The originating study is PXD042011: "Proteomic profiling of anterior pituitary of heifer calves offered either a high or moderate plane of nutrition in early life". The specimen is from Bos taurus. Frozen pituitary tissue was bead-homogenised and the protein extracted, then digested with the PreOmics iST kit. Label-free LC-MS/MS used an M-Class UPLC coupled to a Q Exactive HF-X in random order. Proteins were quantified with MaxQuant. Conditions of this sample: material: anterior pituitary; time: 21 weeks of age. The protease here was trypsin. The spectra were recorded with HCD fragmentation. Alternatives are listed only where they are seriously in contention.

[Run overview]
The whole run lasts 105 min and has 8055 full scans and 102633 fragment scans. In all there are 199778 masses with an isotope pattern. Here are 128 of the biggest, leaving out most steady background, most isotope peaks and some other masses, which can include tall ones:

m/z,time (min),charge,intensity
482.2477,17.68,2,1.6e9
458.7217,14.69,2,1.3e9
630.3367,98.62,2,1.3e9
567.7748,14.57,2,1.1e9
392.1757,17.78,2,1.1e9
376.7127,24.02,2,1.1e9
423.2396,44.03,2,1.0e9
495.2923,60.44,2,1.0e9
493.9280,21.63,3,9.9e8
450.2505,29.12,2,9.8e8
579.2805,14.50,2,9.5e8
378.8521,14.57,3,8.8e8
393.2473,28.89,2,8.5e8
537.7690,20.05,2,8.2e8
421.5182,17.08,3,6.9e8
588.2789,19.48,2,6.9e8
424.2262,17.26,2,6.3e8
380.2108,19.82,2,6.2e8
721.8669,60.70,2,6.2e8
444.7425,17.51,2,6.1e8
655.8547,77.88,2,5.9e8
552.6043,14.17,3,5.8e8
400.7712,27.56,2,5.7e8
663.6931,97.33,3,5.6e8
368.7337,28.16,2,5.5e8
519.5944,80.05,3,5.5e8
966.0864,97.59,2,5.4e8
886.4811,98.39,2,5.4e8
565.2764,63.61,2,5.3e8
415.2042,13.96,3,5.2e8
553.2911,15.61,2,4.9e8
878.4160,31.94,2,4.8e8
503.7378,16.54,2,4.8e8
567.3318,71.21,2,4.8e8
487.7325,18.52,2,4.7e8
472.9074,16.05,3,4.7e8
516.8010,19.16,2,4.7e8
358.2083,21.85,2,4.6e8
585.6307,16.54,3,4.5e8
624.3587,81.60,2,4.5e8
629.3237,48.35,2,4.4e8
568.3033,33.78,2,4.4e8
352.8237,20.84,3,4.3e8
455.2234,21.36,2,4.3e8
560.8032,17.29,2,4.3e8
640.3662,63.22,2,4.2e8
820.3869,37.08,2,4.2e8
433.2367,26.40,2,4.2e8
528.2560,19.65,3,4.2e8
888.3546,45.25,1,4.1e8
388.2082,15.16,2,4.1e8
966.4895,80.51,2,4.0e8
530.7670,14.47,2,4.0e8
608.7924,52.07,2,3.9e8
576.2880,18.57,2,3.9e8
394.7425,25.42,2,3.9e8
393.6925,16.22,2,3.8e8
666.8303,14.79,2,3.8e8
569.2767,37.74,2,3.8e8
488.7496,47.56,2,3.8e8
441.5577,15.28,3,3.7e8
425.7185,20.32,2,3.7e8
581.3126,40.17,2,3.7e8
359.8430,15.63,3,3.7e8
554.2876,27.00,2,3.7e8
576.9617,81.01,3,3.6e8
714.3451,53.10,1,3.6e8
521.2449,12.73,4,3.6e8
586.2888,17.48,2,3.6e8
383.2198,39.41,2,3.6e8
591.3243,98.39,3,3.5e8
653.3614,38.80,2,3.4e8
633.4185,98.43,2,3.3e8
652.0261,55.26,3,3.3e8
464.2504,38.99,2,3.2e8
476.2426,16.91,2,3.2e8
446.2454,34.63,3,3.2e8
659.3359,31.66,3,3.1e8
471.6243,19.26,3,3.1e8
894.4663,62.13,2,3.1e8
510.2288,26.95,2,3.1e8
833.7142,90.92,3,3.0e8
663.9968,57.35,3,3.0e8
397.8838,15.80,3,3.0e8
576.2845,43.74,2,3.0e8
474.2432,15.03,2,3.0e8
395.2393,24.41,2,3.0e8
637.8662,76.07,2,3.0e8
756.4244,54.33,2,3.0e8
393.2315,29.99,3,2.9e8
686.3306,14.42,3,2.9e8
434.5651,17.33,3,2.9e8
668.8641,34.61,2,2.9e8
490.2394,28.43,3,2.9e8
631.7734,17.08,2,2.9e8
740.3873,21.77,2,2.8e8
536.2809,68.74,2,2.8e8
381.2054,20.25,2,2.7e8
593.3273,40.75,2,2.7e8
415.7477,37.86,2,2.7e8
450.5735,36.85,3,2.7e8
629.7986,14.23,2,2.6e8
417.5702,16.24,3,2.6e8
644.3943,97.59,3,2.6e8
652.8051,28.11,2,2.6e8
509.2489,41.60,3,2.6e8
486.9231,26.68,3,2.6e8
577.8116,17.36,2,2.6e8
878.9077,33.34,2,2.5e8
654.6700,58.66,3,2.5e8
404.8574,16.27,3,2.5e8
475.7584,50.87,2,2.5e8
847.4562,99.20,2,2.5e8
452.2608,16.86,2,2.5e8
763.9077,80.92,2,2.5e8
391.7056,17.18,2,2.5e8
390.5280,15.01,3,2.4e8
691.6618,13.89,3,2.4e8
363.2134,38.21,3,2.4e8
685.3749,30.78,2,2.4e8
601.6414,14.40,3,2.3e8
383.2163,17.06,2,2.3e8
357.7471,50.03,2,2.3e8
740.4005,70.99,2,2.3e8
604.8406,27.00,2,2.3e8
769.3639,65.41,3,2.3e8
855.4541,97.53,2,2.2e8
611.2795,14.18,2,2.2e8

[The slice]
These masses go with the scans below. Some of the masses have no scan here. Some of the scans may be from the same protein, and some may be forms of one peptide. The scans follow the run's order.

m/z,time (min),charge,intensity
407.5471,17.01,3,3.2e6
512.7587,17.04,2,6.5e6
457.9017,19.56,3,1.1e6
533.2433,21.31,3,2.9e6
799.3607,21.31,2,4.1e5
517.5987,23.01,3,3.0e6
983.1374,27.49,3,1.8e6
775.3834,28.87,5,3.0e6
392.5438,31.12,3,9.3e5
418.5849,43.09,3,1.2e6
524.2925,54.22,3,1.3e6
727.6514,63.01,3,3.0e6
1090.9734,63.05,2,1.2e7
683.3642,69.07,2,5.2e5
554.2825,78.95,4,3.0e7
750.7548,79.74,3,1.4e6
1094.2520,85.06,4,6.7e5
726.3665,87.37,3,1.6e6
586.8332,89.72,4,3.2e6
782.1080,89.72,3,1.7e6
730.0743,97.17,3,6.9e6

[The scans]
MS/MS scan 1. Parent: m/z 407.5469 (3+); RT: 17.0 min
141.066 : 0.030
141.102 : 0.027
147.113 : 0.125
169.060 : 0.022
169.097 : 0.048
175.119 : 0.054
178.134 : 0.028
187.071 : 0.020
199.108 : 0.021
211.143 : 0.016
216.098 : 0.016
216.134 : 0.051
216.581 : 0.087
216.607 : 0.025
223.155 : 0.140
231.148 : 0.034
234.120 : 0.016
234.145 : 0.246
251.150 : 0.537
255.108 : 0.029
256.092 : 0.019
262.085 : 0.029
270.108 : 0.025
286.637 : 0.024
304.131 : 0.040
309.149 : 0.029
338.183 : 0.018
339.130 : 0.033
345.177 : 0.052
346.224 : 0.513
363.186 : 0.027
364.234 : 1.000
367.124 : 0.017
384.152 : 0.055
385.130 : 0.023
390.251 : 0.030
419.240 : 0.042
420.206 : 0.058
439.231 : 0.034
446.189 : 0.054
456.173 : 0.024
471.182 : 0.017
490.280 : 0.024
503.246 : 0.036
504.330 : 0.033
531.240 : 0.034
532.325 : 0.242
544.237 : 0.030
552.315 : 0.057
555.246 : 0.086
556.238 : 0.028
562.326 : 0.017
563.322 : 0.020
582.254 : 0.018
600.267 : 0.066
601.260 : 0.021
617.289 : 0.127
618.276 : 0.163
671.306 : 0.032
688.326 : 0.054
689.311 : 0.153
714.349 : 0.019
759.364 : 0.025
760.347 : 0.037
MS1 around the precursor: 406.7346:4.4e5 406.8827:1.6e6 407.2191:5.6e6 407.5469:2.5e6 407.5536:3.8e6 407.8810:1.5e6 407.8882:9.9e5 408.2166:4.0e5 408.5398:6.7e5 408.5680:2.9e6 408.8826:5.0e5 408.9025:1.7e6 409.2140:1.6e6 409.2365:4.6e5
Proposed sequence: HLIPAAN[Ammonia-loss]TGESK
Confidence: moderate
From: 14-3-3 protein epsilon (YWHAE, P62261), if the peptide is right
Annotated peaks: internal-AN[Ammonia-loss]-CO = 141.066 | internal-PA-CO = 141.102 | y1 = 147.113 | internal-AN[Ammonia-loss] = 169.060 | internal-PA = 169.097 | internal-GE = 187.071 | internal-IP = 211.143 | y2-H2O = 216.134 | a2 = 223.155 | b4++ = 231.148 | y2 = 234.145 | b2 = 251.150 | internal-N[Ammonia-loss]TG = 256.092 | internal-AN[Ammonia-loss]T = 270.108 | y3-H2O = 345.177 | b3-H2O = 346.224 | y3 = 363.186 | b3 = 364.234 | y4 = 420.206 | y5-H2O = 503.246 | a5 = 504.330 | b5 = 532.325 | y6-H2O = 600.267 | y6 = 618.276 | y7-H2O = 671.306 | y7 = 689.311 | y8 = 760.347

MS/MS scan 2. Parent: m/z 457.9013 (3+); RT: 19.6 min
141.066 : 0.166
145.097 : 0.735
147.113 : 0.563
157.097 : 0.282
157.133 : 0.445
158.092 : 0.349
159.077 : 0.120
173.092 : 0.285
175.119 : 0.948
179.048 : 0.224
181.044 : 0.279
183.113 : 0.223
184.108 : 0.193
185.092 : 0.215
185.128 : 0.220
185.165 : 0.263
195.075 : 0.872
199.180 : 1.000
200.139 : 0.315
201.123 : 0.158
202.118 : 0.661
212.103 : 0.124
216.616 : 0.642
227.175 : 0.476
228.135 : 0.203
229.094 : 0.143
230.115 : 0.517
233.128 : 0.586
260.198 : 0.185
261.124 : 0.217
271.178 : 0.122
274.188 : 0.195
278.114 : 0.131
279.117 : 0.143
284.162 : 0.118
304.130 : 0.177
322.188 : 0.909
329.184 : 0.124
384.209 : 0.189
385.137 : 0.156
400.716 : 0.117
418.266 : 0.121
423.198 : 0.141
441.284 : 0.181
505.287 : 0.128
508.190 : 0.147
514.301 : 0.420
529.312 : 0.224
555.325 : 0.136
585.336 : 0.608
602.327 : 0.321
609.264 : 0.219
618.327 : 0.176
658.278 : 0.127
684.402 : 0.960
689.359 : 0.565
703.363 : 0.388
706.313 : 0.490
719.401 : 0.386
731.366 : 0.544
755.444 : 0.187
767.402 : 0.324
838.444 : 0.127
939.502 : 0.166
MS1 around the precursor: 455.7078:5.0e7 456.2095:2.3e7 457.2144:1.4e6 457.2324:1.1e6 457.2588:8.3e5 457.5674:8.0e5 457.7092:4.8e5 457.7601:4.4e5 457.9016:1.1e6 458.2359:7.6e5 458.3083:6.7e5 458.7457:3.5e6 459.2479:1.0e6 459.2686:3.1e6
Proposed sequence: TAPYTAPDHASLK
Confidence: high
From: Pitrilysin metalloproteinase 1 (PITRM1, F1MFA3)
Annotated peaks: a2 = 145.097 | y1 = 147.113 | b2 = 173.092 | y4-NH3++ = 201.123 | y2 = 260.198 | y7++ = 384.209 | y4 = 418.266 | y5 = 555.325 | y7 = 767.402 | y8 = 838.444 | y9 = 939.502

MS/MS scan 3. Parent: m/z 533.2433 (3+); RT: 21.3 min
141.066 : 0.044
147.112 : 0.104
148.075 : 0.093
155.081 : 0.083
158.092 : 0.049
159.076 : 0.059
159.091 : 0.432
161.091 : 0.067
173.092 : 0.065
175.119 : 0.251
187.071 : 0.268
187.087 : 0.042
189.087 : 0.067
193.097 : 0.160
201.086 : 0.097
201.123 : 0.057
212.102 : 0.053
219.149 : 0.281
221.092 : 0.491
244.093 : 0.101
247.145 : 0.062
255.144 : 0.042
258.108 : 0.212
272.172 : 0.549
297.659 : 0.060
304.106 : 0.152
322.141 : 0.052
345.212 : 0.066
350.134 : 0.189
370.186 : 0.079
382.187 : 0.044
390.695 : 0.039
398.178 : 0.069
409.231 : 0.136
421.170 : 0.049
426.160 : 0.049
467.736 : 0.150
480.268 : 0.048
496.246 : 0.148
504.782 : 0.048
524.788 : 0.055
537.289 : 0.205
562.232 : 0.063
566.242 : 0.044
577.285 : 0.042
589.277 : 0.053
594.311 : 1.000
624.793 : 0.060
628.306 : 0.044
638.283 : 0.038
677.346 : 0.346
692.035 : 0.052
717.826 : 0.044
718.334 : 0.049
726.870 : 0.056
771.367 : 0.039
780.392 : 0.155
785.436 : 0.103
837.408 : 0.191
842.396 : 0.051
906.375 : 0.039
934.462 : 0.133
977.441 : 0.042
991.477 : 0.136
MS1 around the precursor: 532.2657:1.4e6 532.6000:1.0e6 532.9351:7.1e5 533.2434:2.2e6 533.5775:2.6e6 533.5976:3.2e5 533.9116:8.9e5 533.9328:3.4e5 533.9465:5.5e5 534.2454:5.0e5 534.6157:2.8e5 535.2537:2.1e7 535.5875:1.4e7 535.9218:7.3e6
Proposed sequence: YGEAGEGPGWGGAHPR
Confidence: very high
From: Valine--tRNA ligase (VARS1, E1BLV6)
Annotated peaks: internal-GP = 155.081 | y1-NH3 = 158.092 | internal-GE-CO = 159.076 | imm(W) = 159.091 | internal-EA-CO = 173.092 | y1 = 175.119 | internal-GE = 187.071 | a2 = 193.097 | internal-EA = 201.086 | internal-GPG = 212.102 | b2 = 221.092 | internal-GEG = 244.093 | y2-NH3 = 255.144 | internal-GEA = 258.108 | y2 = 272.172 | y6++ = 297.659 | a3 = 322.141 | b3 = 350.134 | y7-NH3++ = 382.187 | y7++ = 390.695 | y3 = 409.231 | b4 = 421.170 | y9++ = 467.736 | y4 = 480.268 | y10++ = 496.246 | y5 = 537.289 | y6-NH3 = 577.285 | y12++ = 589.277 | y6 = 594.311 | y13++ = 624.793 | y15++ = 717.826 | y15++ iso1 = 718.334 | y7 = 780.392 | y8 = 837.408 | y9 = 934.462 | y10 = 991.477

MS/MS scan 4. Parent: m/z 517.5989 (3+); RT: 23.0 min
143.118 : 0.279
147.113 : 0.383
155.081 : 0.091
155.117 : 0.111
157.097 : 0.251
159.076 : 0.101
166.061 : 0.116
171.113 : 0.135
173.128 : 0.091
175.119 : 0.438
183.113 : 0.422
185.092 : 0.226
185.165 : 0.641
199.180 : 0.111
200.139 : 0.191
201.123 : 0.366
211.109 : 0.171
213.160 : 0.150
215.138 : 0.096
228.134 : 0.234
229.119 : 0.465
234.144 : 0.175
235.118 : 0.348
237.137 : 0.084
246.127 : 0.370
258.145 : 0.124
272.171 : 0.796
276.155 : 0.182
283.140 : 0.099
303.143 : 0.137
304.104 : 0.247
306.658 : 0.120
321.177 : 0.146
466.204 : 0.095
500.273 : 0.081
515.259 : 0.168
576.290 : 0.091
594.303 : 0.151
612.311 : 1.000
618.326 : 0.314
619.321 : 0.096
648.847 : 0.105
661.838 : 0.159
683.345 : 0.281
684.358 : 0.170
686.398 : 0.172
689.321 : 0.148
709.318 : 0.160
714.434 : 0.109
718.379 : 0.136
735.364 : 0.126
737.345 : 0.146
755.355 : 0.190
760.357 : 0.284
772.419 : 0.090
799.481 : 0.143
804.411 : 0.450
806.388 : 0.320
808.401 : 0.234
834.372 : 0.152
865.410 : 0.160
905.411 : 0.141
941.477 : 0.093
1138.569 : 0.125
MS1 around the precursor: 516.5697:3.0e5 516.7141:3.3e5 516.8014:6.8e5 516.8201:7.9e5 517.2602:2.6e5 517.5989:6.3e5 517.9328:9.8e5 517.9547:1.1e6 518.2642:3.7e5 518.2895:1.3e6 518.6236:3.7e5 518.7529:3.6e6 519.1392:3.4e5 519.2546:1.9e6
Proposed sequence: LDSPPGTSLAPSGHSK
Confidence: very high
From: Pyrroline-5-carboxylate reductase 1, mitochondrial (PYCR1, Q58DT4)
Annotated peaks: y1 = 147.113 | a2 = 201.123 | b2-H2O = 211.109 | b2 = 229.119 | y2 = 234.144 | y6++ = 306.658 | internal-PSGHS = 466.204 | y5 = 515.259 | y6-H2O = 594.303 | y6 = 612.311 | y13++ = 618.326 | y14++ = 661.838 | y7 = 683.345 | b8-H2O = 737.345 | b8 = 755.355 | y12 = 1138.569

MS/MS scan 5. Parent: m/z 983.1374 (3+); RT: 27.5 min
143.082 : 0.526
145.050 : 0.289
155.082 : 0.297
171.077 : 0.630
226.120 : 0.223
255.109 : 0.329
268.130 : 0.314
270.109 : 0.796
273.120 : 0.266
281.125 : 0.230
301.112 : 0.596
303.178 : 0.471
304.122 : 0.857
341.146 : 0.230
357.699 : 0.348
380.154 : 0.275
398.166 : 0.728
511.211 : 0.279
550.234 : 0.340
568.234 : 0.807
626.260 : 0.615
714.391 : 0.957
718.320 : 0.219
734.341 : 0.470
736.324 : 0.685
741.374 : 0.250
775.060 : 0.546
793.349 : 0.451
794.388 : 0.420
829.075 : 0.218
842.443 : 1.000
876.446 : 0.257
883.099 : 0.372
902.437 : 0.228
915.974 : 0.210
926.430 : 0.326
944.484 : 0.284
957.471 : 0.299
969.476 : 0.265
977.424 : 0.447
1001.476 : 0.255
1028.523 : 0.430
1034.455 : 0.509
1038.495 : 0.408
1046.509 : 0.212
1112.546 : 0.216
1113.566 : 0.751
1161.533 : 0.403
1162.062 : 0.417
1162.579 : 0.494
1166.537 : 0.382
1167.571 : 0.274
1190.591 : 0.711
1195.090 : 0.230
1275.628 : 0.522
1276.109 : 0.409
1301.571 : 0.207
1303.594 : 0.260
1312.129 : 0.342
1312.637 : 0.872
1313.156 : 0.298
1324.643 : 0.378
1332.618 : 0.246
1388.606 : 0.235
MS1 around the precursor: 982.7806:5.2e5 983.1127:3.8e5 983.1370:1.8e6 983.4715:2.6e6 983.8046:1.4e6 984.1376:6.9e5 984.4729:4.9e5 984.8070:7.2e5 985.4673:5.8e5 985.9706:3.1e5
Proposed sequence: no peptide assigned

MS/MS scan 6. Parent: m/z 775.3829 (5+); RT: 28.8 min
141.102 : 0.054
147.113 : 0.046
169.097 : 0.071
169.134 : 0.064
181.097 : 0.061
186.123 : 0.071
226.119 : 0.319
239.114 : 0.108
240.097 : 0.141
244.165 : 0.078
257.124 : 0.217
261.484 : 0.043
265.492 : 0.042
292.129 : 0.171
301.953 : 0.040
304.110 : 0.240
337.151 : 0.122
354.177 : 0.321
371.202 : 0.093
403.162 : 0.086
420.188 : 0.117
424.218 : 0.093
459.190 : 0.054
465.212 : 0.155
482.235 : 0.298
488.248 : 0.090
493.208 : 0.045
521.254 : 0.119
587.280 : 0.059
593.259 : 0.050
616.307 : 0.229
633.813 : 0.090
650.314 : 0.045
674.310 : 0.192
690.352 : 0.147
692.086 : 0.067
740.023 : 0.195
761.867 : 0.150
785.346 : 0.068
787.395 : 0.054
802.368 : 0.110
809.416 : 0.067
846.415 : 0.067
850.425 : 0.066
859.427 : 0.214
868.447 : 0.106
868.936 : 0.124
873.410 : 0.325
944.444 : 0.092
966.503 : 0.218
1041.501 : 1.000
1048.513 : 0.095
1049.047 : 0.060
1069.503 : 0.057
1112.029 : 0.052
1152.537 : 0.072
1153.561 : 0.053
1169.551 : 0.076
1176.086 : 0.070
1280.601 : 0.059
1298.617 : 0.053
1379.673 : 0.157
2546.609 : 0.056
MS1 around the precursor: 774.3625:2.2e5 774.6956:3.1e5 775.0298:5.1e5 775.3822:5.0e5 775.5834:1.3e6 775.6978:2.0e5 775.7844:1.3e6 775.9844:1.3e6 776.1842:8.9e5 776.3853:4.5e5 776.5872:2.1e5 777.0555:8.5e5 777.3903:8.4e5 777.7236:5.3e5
Proposed sequence: RPQEQQQPHHIPASTPVYQQPQQQPAAQSYGGYK
Confidence: high
From: LIM and SH3 domain protein 1 (LASP1, Q3B7M5)
Annotated peaks: internal-PA-CO = 141.102 | y1 = 147.113 | internal-PA = 169.097 | internal-PQ = 226.119 | internal-QQ = 257.124 | internal-YQ = 292.129 | internal-QQP = 354.177 | internal-YQQ = 420.188 | y4 = 424.218 | internal-QQQP = 482.235 | internal-PVYQ = 488.248 | y10++ = 521.254 | y5 = 587.280 | internal-PVYQQ = 616.307 | b10++ = 633.813 | y6 = 674.310 | b11++ = 690.352 | y14++ = 761.867 | y7-NH3 = 785.346 | y7 = 802.368 | b22+++ = 859.427 | y8 = 873.410 | y9 = 944.444 | b17++ = 966.503 | y10 = 1041.501 | y19++ = 1069.503 | y11-NH3 = 1152.537 | y11 = 1169.551 | b20++ = 1176.086 | y12-NH3 = 1280.601 | b11 = 1379.673

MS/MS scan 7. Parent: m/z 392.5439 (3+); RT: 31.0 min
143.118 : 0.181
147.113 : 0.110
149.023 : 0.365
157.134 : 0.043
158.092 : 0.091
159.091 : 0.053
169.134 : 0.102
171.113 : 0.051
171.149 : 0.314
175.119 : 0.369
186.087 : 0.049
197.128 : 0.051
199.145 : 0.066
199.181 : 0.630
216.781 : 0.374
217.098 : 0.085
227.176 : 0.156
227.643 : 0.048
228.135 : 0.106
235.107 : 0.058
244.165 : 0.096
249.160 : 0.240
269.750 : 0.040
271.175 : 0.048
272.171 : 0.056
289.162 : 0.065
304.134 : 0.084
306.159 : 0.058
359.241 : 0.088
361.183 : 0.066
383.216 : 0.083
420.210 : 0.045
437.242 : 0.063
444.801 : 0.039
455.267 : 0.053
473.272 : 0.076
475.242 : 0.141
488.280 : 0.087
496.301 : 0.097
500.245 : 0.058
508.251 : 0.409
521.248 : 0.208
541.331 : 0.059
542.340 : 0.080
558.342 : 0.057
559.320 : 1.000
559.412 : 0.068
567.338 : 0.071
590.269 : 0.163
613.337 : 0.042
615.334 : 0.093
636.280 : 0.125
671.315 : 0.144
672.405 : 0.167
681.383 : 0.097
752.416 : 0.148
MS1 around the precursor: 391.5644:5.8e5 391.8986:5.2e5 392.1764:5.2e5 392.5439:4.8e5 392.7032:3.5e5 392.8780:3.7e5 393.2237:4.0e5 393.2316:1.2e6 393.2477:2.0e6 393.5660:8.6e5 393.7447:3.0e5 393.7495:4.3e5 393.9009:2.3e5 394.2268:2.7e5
Proposed sequence: KLGSSLDWNR
Confidence: high
From: Valine--tRNA ligase (VARS1, E1BLV6)
Annotated peaks: y1-NH3 = 158.092 | imm(W) = 159.091 | y1 = 175.119 | b5-H2O++ = 228.135 | y2 = 289.162 | b5 = 473.272 | y3 = 475.242 | y4 = 590.269
Probably co-isolated: VVAGVANALAHR (3+, m/z 393.23): b2 = 199.145 | y3 = 383.216 | y4 = 496.301 | y5 = 567.338 | y6 = 681.383 | y7 = 752.416

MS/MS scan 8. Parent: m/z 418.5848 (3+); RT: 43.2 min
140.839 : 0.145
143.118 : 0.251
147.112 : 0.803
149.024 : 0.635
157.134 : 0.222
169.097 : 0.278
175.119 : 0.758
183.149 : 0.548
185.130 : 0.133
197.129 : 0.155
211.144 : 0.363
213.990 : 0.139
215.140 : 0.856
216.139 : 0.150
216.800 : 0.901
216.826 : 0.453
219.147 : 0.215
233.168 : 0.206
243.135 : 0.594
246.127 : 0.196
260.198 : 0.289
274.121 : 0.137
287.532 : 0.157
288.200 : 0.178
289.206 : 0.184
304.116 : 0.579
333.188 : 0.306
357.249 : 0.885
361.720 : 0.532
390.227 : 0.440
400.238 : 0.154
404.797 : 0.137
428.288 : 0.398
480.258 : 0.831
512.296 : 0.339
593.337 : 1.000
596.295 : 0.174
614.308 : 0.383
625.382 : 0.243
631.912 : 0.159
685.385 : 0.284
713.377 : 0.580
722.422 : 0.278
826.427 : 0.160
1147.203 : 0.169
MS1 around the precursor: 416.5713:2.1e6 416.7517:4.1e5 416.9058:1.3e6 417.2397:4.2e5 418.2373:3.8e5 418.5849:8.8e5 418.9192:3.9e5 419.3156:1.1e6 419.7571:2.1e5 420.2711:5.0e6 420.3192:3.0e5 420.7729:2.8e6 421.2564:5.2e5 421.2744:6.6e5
Proposed sequence: C[Carbamidomethyl]IRPSVLAPLK
Confidence: very high
From: PABIR family member 2 (PABIR2, A0A3Q1MJN7)
Annotated peaks: y1 = 147.112 | a2 = 246.127 | y2 = 260.198 | b2 = 274.121 | y3 = 357.249 | y4 = 428.288 | b5-H2O = 596.295 | b5 = 614.308 | a6 = 685.385 | b6 = 713.377

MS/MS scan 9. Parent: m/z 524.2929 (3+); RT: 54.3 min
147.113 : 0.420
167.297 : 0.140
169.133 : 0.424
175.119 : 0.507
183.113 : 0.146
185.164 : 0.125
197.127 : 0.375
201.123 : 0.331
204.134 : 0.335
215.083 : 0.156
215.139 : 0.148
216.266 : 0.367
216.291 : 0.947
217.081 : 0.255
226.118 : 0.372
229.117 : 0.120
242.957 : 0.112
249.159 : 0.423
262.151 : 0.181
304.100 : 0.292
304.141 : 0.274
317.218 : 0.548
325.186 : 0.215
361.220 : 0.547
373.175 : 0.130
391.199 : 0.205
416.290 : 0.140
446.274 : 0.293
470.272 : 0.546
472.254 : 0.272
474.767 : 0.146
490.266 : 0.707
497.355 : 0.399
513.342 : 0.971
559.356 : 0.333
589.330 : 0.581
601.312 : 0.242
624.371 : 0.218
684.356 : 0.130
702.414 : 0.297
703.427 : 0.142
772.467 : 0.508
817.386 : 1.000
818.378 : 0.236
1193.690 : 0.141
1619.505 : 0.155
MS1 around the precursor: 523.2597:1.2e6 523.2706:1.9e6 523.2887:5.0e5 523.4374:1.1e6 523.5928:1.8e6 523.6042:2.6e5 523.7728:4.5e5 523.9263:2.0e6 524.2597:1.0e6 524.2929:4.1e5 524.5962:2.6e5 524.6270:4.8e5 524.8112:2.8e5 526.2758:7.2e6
Proposed sequence: RIAEMTDLQPVLGK
Confidence: very high
From: Pitrilysin metalloproteinase 1 (PITRM1, F1MFA3)
Annotated peaks: y1 = 147.113 | y2 = 204.134 | y3 = 317.218 | internal-QPV = 325.186 | y4 = 416.290 | b4 = 470.272 | y5 = 513.342 | b5 = 601.312 | y6-NH3 = 624.371 | b6-H2O = 684.356 | b7 = 817.386

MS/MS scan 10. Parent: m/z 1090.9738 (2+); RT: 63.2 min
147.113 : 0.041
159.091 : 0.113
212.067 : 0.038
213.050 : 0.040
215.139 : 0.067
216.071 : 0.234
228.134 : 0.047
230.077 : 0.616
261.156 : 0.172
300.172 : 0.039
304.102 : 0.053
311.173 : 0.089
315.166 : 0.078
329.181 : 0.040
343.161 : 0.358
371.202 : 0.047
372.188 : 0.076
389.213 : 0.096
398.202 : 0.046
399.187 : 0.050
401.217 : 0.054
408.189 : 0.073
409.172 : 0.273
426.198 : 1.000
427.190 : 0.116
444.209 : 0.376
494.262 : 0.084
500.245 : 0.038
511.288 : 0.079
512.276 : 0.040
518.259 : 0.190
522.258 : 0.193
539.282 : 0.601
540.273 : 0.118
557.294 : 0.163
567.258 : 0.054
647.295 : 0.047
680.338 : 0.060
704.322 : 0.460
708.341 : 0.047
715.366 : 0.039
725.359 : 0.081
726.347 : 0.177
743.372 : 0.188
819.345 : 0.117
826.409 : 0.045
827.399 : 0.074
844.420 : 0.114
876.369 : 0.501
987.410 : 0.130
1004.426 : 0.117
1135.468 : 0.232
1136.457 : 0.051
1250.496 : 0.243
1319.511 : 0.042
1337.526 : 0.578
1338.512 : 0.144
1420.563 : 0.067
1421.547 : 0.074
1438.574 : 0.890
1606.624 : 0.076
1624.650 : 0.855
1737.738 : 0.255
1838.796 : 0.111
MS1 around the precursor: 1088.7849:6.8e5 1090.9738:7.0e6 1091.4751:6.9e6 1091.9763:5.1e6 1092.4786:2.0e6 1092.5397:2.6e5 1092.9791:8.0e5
Proposed sequence: DNLTLWTSDMQGDGEEQNK
Confidence: very high
From: 14-3-3 protein epsilon (YWHAE, P62261)
Annotated peaks: y1 = 147.113 | imm(W) = 159.091 | b2-H2O = 212.067 | b2-NH3 = 213.050 | internal-LT = 215.139 | internal-NL = 228.134 | b2 = 230.077 | y2 = 261.156 | internal-LW = 300.172 | internal-NLT-H2O = 311.173 | a3 = 315.166 | internal-NLT = 329.181 | b3 = 343.161 | y3-H2O = 371.202 | y3-NH3 = 372.188 | y3 = 389.213 | internal-TLW = 401.217 | b4-H2O = 426.198 | b4 = 444.209 | y4-H2O = 500.245 | y4 = 518.259 | b5-H2O = 539.282 | b5 = 557.294 | y5 = 647.295 | y6 = 704.322 | b6-H2O = 725.359 | b6-NH3 = 726.347 | b6 = 743.372 | y7 = 819.345 | b7-H2O = 826.409 | b7-NH3 = 827.399 | b7 = 844.420 | y8 = 876.369 | y9-NH3 = 987.410 | y9 = 1004.426 | y10 = 1135.468 | y11 = 1250.496 | y12-H2O = 1319.511 | y12 = 1337.526 | y13-H2O = 1420.563 | y13-NH3 = 1421.547 | y13 = 1438.574 | y14 = 1624.650 | y15 = 1737.738 | y16 = 1838.796

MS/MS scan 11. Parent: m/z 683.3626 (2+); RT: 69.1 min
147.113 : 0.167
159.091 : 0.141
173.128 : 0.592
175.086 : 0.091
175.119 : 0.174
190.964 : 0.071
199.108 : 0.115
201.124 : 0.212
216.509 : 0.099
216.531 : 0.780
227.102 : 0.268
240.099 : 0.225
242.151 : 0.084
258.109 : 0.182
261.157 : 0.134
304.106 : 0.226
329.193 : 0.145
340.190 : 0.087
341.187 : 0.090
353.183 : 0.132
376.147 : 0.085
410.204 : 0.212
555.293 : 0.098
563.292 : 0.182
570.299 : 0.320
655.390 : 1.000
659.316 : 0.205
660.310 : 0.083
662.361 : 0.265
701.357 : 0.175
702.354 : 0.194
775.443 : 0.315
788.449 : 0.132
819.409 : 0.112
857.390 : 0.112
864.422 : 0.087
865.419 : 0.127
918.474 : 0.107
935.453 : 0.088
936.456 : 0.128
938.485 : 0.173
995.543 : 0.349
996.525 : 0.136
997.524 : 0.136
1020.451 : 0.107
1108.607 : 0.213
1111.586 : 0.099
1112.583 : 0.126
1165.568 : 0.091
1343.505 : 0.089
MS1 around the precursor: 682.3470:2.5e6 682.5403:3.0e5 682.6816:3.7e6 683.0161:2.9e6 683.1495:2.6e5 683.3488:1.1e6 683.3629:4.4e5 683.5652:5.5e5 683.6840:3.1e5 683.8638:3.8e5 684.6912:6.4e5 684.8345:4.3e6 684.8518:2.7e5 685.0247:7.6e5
Proposed sequence: EQLGYIVFSGPR
Confidence: very high
From: Insulin-degrading enzyme (IDE, Q24K02)
Annotated peaks: y1 = 175.119 | b2-H2O = 240.099 | b2 = 258.109 | y3 = 329.193 | b3-H2O = 353.183 | b4-H2O = 410.204 | y5 = 563.292 | y6 = 662.361 | y7 = 775.443 | y9 = 995.543 | y10 = 1108.607

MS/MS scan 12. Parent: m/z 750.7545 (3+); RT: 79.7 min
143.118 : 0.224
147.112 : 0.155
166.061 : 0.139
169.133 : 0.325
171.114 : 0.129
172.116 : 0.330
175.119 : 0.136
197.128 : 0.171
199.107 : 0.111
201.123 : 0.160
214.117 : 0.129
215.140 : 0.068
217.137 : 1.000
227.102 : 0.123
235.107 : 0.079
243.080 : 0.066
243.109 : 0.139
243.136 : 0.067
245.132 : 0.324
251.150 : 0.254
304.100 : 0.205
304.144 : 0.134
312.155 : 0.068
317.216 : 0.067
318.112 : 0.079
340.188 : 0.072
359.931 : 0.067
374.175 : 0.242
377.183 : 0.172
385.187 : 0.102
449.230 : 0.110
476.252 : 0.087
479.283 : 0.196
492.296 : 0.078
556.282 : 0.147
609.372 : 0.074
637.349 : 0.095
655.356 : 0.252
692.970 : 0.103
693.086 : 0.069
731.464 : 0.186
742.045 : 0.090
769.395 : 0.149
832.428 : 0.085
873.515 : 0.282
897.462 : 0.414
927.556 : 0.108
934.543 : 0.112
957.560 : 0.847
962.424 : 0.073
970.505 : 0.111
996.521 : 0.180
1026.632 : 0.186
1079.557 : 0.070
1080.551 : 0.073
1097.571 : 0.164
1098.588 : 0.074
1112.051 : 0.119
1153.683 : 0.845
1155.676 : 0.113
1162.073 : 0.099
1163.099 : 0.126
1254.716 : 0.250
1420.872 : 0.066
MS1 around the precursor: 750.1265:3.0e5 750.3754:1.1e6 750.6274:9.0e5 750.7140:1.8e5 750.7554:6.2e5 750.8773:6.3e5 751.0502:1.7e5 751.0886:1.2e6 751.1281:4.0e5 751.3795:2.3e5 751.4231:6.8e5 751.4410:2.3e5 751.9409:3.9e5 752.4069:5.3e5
Proposed sequence: IHGFTVNQVTPVPELSLTAVK
Confidence: very high
From: Pitrilysin metalloproteinase 1 (PITRM1, F1MFA3)
Annotated peaks: internal-AV-CO = 143.118 | y1 = 147.112 | internal-PV-CO = 169.133 | internal-AV = 171.114 | internal-PV = 197.128 | internal-TP = 199.107 | y4-NH3++ = 201.123 | internal-LT = 215.140 | internal-PE = 227.102 | internal-NQ = 243.109 | internal-EL = 243.136 | b2 = 251.150 | y3 = 317.216 | internal-PEL = 340.188 | b8++ = 449.230 | y9++ = 479.283 | b5 = 556.282 | b6-H2O = 637.349 | b6 = 655.356 | y7 = 731.464 | b7 = 769.395 | b8 = 897.462 | y9 = 957.560 | b9 = 996.521 | b10-H2O = 1079.557 | b10-NH3 = 1080.551 | b10 = 1097.571 | y11 = 1153.683 | y12 = 1254.716
Probably co-isolated: VNYVVQEAIVVIR (2+, m/z 751.44): y1 = 175.119 | b2 = 214.117 | b3 = 377.183 | b4 = 476.252 | y8 = 927.556 | y9 = 1026.632

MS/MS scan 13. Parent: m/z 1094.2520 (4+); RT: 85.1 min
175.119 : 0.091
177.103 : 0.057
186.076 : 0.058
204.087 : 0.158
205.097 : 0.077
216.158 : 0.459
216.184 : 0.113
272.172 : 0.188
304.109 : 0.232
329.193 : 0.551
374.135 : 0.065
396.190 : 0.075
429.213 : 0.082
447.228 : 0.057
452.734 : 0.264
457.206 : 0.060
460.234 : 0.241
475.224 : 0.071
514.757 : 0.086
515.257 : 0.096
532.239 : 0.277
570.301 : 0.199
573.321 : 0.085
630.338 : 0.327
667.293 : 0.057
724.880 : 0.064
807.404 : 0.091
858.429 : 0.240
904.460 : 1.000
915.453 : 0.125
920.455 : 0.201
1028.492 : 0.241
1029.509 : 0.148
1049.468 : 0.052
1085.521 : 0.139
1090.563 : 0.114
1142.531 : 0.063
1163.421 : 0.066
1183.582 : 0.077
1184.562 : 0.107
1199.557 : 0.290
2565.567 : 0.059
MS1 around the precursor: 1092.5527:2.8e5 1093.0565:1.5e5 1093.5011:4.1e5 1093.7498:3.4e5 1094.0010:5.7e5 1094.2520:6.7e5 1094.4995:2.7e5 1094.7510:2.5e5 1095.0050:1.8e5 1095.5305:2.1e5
Proposed sequence: unknown

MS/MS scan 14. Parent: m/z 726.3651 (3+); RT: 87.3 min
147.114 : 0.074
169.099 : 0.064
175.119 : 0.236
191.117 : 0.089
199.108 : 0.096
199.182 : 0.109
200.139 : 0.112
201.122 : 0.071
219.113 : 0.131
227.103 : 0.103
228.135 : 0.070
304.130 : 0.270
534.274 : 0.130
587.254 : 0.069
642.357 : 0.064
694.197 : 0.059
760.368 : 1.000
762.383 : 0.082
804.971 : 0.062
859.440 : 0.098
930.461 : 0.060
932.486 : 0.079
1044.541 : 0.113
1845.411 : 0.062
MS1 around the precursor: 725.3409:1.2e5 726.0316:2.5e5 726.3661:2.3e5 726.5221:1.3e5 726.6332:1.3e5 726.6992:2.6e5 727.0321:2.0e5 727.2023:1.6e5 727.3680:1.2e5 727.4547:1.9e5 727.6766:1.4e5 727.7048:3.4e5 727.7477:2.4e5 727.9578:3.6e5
Proposed sequence: no peptide assigned

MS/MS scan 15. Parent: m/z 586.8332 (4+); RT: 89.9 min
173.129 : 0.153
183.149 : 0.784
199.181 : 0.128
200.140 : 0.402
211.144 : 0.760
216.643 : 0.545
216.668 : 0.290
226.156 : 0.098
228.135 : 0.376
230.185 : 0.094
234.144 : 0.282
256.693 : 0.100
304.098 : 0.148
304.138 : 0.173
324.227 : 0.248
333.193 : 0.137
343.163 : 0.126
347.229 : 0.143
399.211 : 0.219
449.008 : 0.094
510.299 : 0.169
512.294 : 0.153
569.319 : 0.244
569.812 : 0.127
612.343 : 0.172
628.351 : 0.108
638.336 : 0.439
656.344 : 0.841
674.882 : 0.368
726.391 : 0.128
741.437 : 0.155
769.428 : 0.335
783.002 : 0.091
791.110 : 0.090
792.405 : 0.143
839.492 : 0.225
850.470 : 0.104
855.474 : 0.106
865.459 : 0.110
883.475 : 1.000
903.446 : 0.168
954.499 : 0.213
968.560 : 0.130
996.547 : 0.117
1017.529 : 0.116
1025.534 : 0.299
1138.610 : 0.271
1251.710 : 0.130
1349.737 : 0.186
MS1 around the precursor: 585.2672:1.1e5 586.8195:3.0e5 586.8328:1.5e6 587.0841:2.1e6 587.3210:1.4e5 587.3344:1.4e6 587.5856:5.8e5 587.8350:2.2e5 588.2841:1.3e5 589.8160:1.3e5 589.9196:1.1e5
Proposed sequence: RQGGLGSINIPLLADLNHQISK
Confidence: very high
From: Peroxiredoxin-4 (PRDX4, Q9BGI2)
Annotated peaks: internal-IP-CO = 183.149 | internal-IN-CO = 200.140 | internal-IP = 211.144 | internal-IN = 228.135 | y2 = 234.144 | internal-IPL = 324.227 | internal-DLN = 343.163 | y3 = 347.229 | b4 = 399.211 | b5 = 512.294 | b6 = 569.319 | y10++ = 569.812 | y5 = 612.343 | a7 = 628.351 | b7-H2O = 638.336 | b7 = 656.344 | y12++ = 674.882 | y6 = 726.391 | a8 = 741.437 | b8 = 769.428 | a9 = 855.474 | b9-H2O = 865.459 | b9 = 883.475 | y8 = 954.499 | a10 = 968.560 | b10 = 996.547 | y9 = 1025.534 | y10 = 1138.610 | y11 = 1251.710

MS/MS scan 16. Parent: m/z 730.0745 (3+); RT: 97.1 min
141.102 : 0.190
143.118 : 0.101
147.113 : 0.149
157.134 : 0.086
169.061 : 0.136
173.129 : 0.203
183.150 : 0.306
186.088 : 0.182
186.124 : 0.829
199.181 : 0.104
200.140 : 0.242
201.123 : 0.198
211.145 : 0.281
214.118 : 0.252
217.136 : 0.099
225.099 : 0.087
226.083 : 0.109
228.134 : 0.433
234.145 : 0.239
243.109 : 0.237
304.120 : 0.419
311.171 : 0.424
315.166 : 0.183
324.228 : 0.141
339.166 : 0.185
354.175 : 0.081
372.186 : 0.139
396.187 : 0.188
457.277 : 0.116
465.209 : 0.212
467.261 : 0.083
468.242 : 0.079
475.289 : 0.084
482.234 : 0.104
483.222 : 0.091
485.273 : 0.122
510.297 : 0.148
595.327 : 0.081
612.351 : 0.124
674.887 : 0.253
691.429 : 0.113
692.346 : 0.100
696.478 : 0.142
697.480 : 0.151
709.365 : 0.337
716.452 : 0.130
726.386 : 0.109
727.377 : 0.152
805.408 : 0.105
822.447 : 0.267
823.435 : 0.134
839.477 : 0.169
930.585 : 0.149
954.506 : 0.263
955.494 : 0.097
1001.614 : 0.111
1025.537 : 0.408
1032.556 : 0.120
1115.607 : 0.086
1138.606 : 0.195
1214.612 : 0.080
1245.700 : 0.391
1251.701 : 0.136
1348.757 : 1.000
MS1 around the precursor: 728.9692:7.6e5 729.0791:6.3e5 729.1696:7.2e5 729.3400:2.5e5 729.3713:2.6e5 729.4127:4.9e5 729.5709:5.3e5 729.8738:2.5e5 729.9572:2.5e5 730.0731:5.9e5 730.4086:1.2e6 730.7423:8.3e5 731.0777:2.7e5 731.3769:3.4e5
Compared with scan 15, this peptide measures about 156.10 Da lighter. Recurring here: scan 15's y2, y5, y6, y8, y9, y10, y11 and y12++. Shifted by that mass: that scan's b4 to 243.109 (b3 here), b9 to 727.377 (b8 here).
Proposed sequence: QGGLGSINIPLLADLNHQISK
Confidence: very high
From: Peroxiredoxin-4 (PRDX4, Q9BGI2)
Annotated peaks: y1 = 147.113 | b2-NH3 = 169.061 | internal-SI-CO = 173.129 | internal-IP-CO = 183.150 | b2 = 186.088 | internal-IN-CO = 200.140 | internal-SI = 201.123 | internal-IP = 211.145 | b3-H2O = 225.099 | b3-NH3 = 226.083 | internal-IN = 228.134 | y2 = 234.145 | b3 = 243.109 | internal-SIN = 315.166 | internal-IPL = 324.228 | b4-NH3 = 339.166 | internal-GSIN = 372.186 | b5-NH3 = 396.187 | y4-H2O = 457.277 | y4 = 475.289 | b6-H2O = 482.234 | b6-NH3 = 483.222 | internal-PLLAD = 510.297 | b7-H2O = 595.327 | y5 = 612.351 | y12++ = 674.887 | b8-H2O = 709.365 | y6 = 726.386 | b8 = 727.377 | b9-H2O = 822.447 | b9-NH3 = 823.435 | y7 = 839.477 | y8 = 954.506 | y9 = 1025.537 | y10 = 1138.606 | y11 = 1251.701 | y12 = 1348.757

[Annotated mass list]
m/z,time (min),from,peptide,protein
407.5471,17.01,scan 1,HLIPAAN[Ammonia-loss]TGESK (uncertain),"YWHAE, if the peptide is right"
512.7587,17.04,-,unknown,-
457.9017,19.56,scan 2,TAPYTAPDHASLK,PITRM1
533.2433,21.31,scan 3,YGEAGEGPGWGGAHPR,VARS1
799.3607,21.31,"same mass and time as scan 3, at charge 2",YGEAGEGPGWGGAHPR,VARS1
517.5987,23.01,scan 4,LDSPPGTSLAPSGHSK,PYCR1
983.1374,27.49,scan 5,unknown,-
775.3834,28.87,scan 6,RPQEQQQPHHIPASTPVYQQPQQQPAAQSYGGYK,LASP1
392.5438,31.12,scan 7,KLGSSLDWNR,VARS1
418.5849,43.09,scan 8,C[Carbamidomethyl]IRPSVLAPLK,PABIR2
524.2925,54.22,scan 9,RIAEMTDLQPVLGK,PITRM1
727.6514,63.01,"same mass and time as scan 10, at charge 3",DNLTLWTSDMQGDGEEQNK,YWHAE
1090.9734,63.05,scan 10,DNLTLWTSDMQGDGEEQNK,YWHAE
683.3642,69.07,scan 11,EQLGYIVFSGPR,IDE
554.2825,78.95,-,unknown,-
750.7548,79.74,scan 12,IHGFTVNQVTPVPELSLTAVK,PITRM1
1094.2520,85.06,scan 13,unknown,-
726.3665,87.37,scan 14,unknown,-
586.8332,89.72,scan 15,RQGGLGSINIPLLADLNHQISK,PRDX4
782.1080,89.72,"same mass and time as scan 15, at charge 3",RQGGLGSINIPLLADLNHQISK,PRDX4
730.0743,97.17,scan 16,QGGLGSINIPLLADLNHQISK,PRDX4

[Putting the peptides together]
- Scans 2, 9 and 12: 3 peptides of Pitrilysin metalloproteinase 1 (PITRM1, F1MFA3). These scans cover residues 44-64, 749-762 and 864-876 of its 1031 residues.
- Scans 3 and 7: 2 peptides of Valine--tRNA ligase (VARS1, E1BLV6). These scans cover residues 24-39 and 434-443 of its 1265 residues.
- Scans 15 and 16: 2 peptides of Peroxiredoxin-4 (PRDX4, Q9BGI2). These scans cover residues 168-189 of its 274 residues.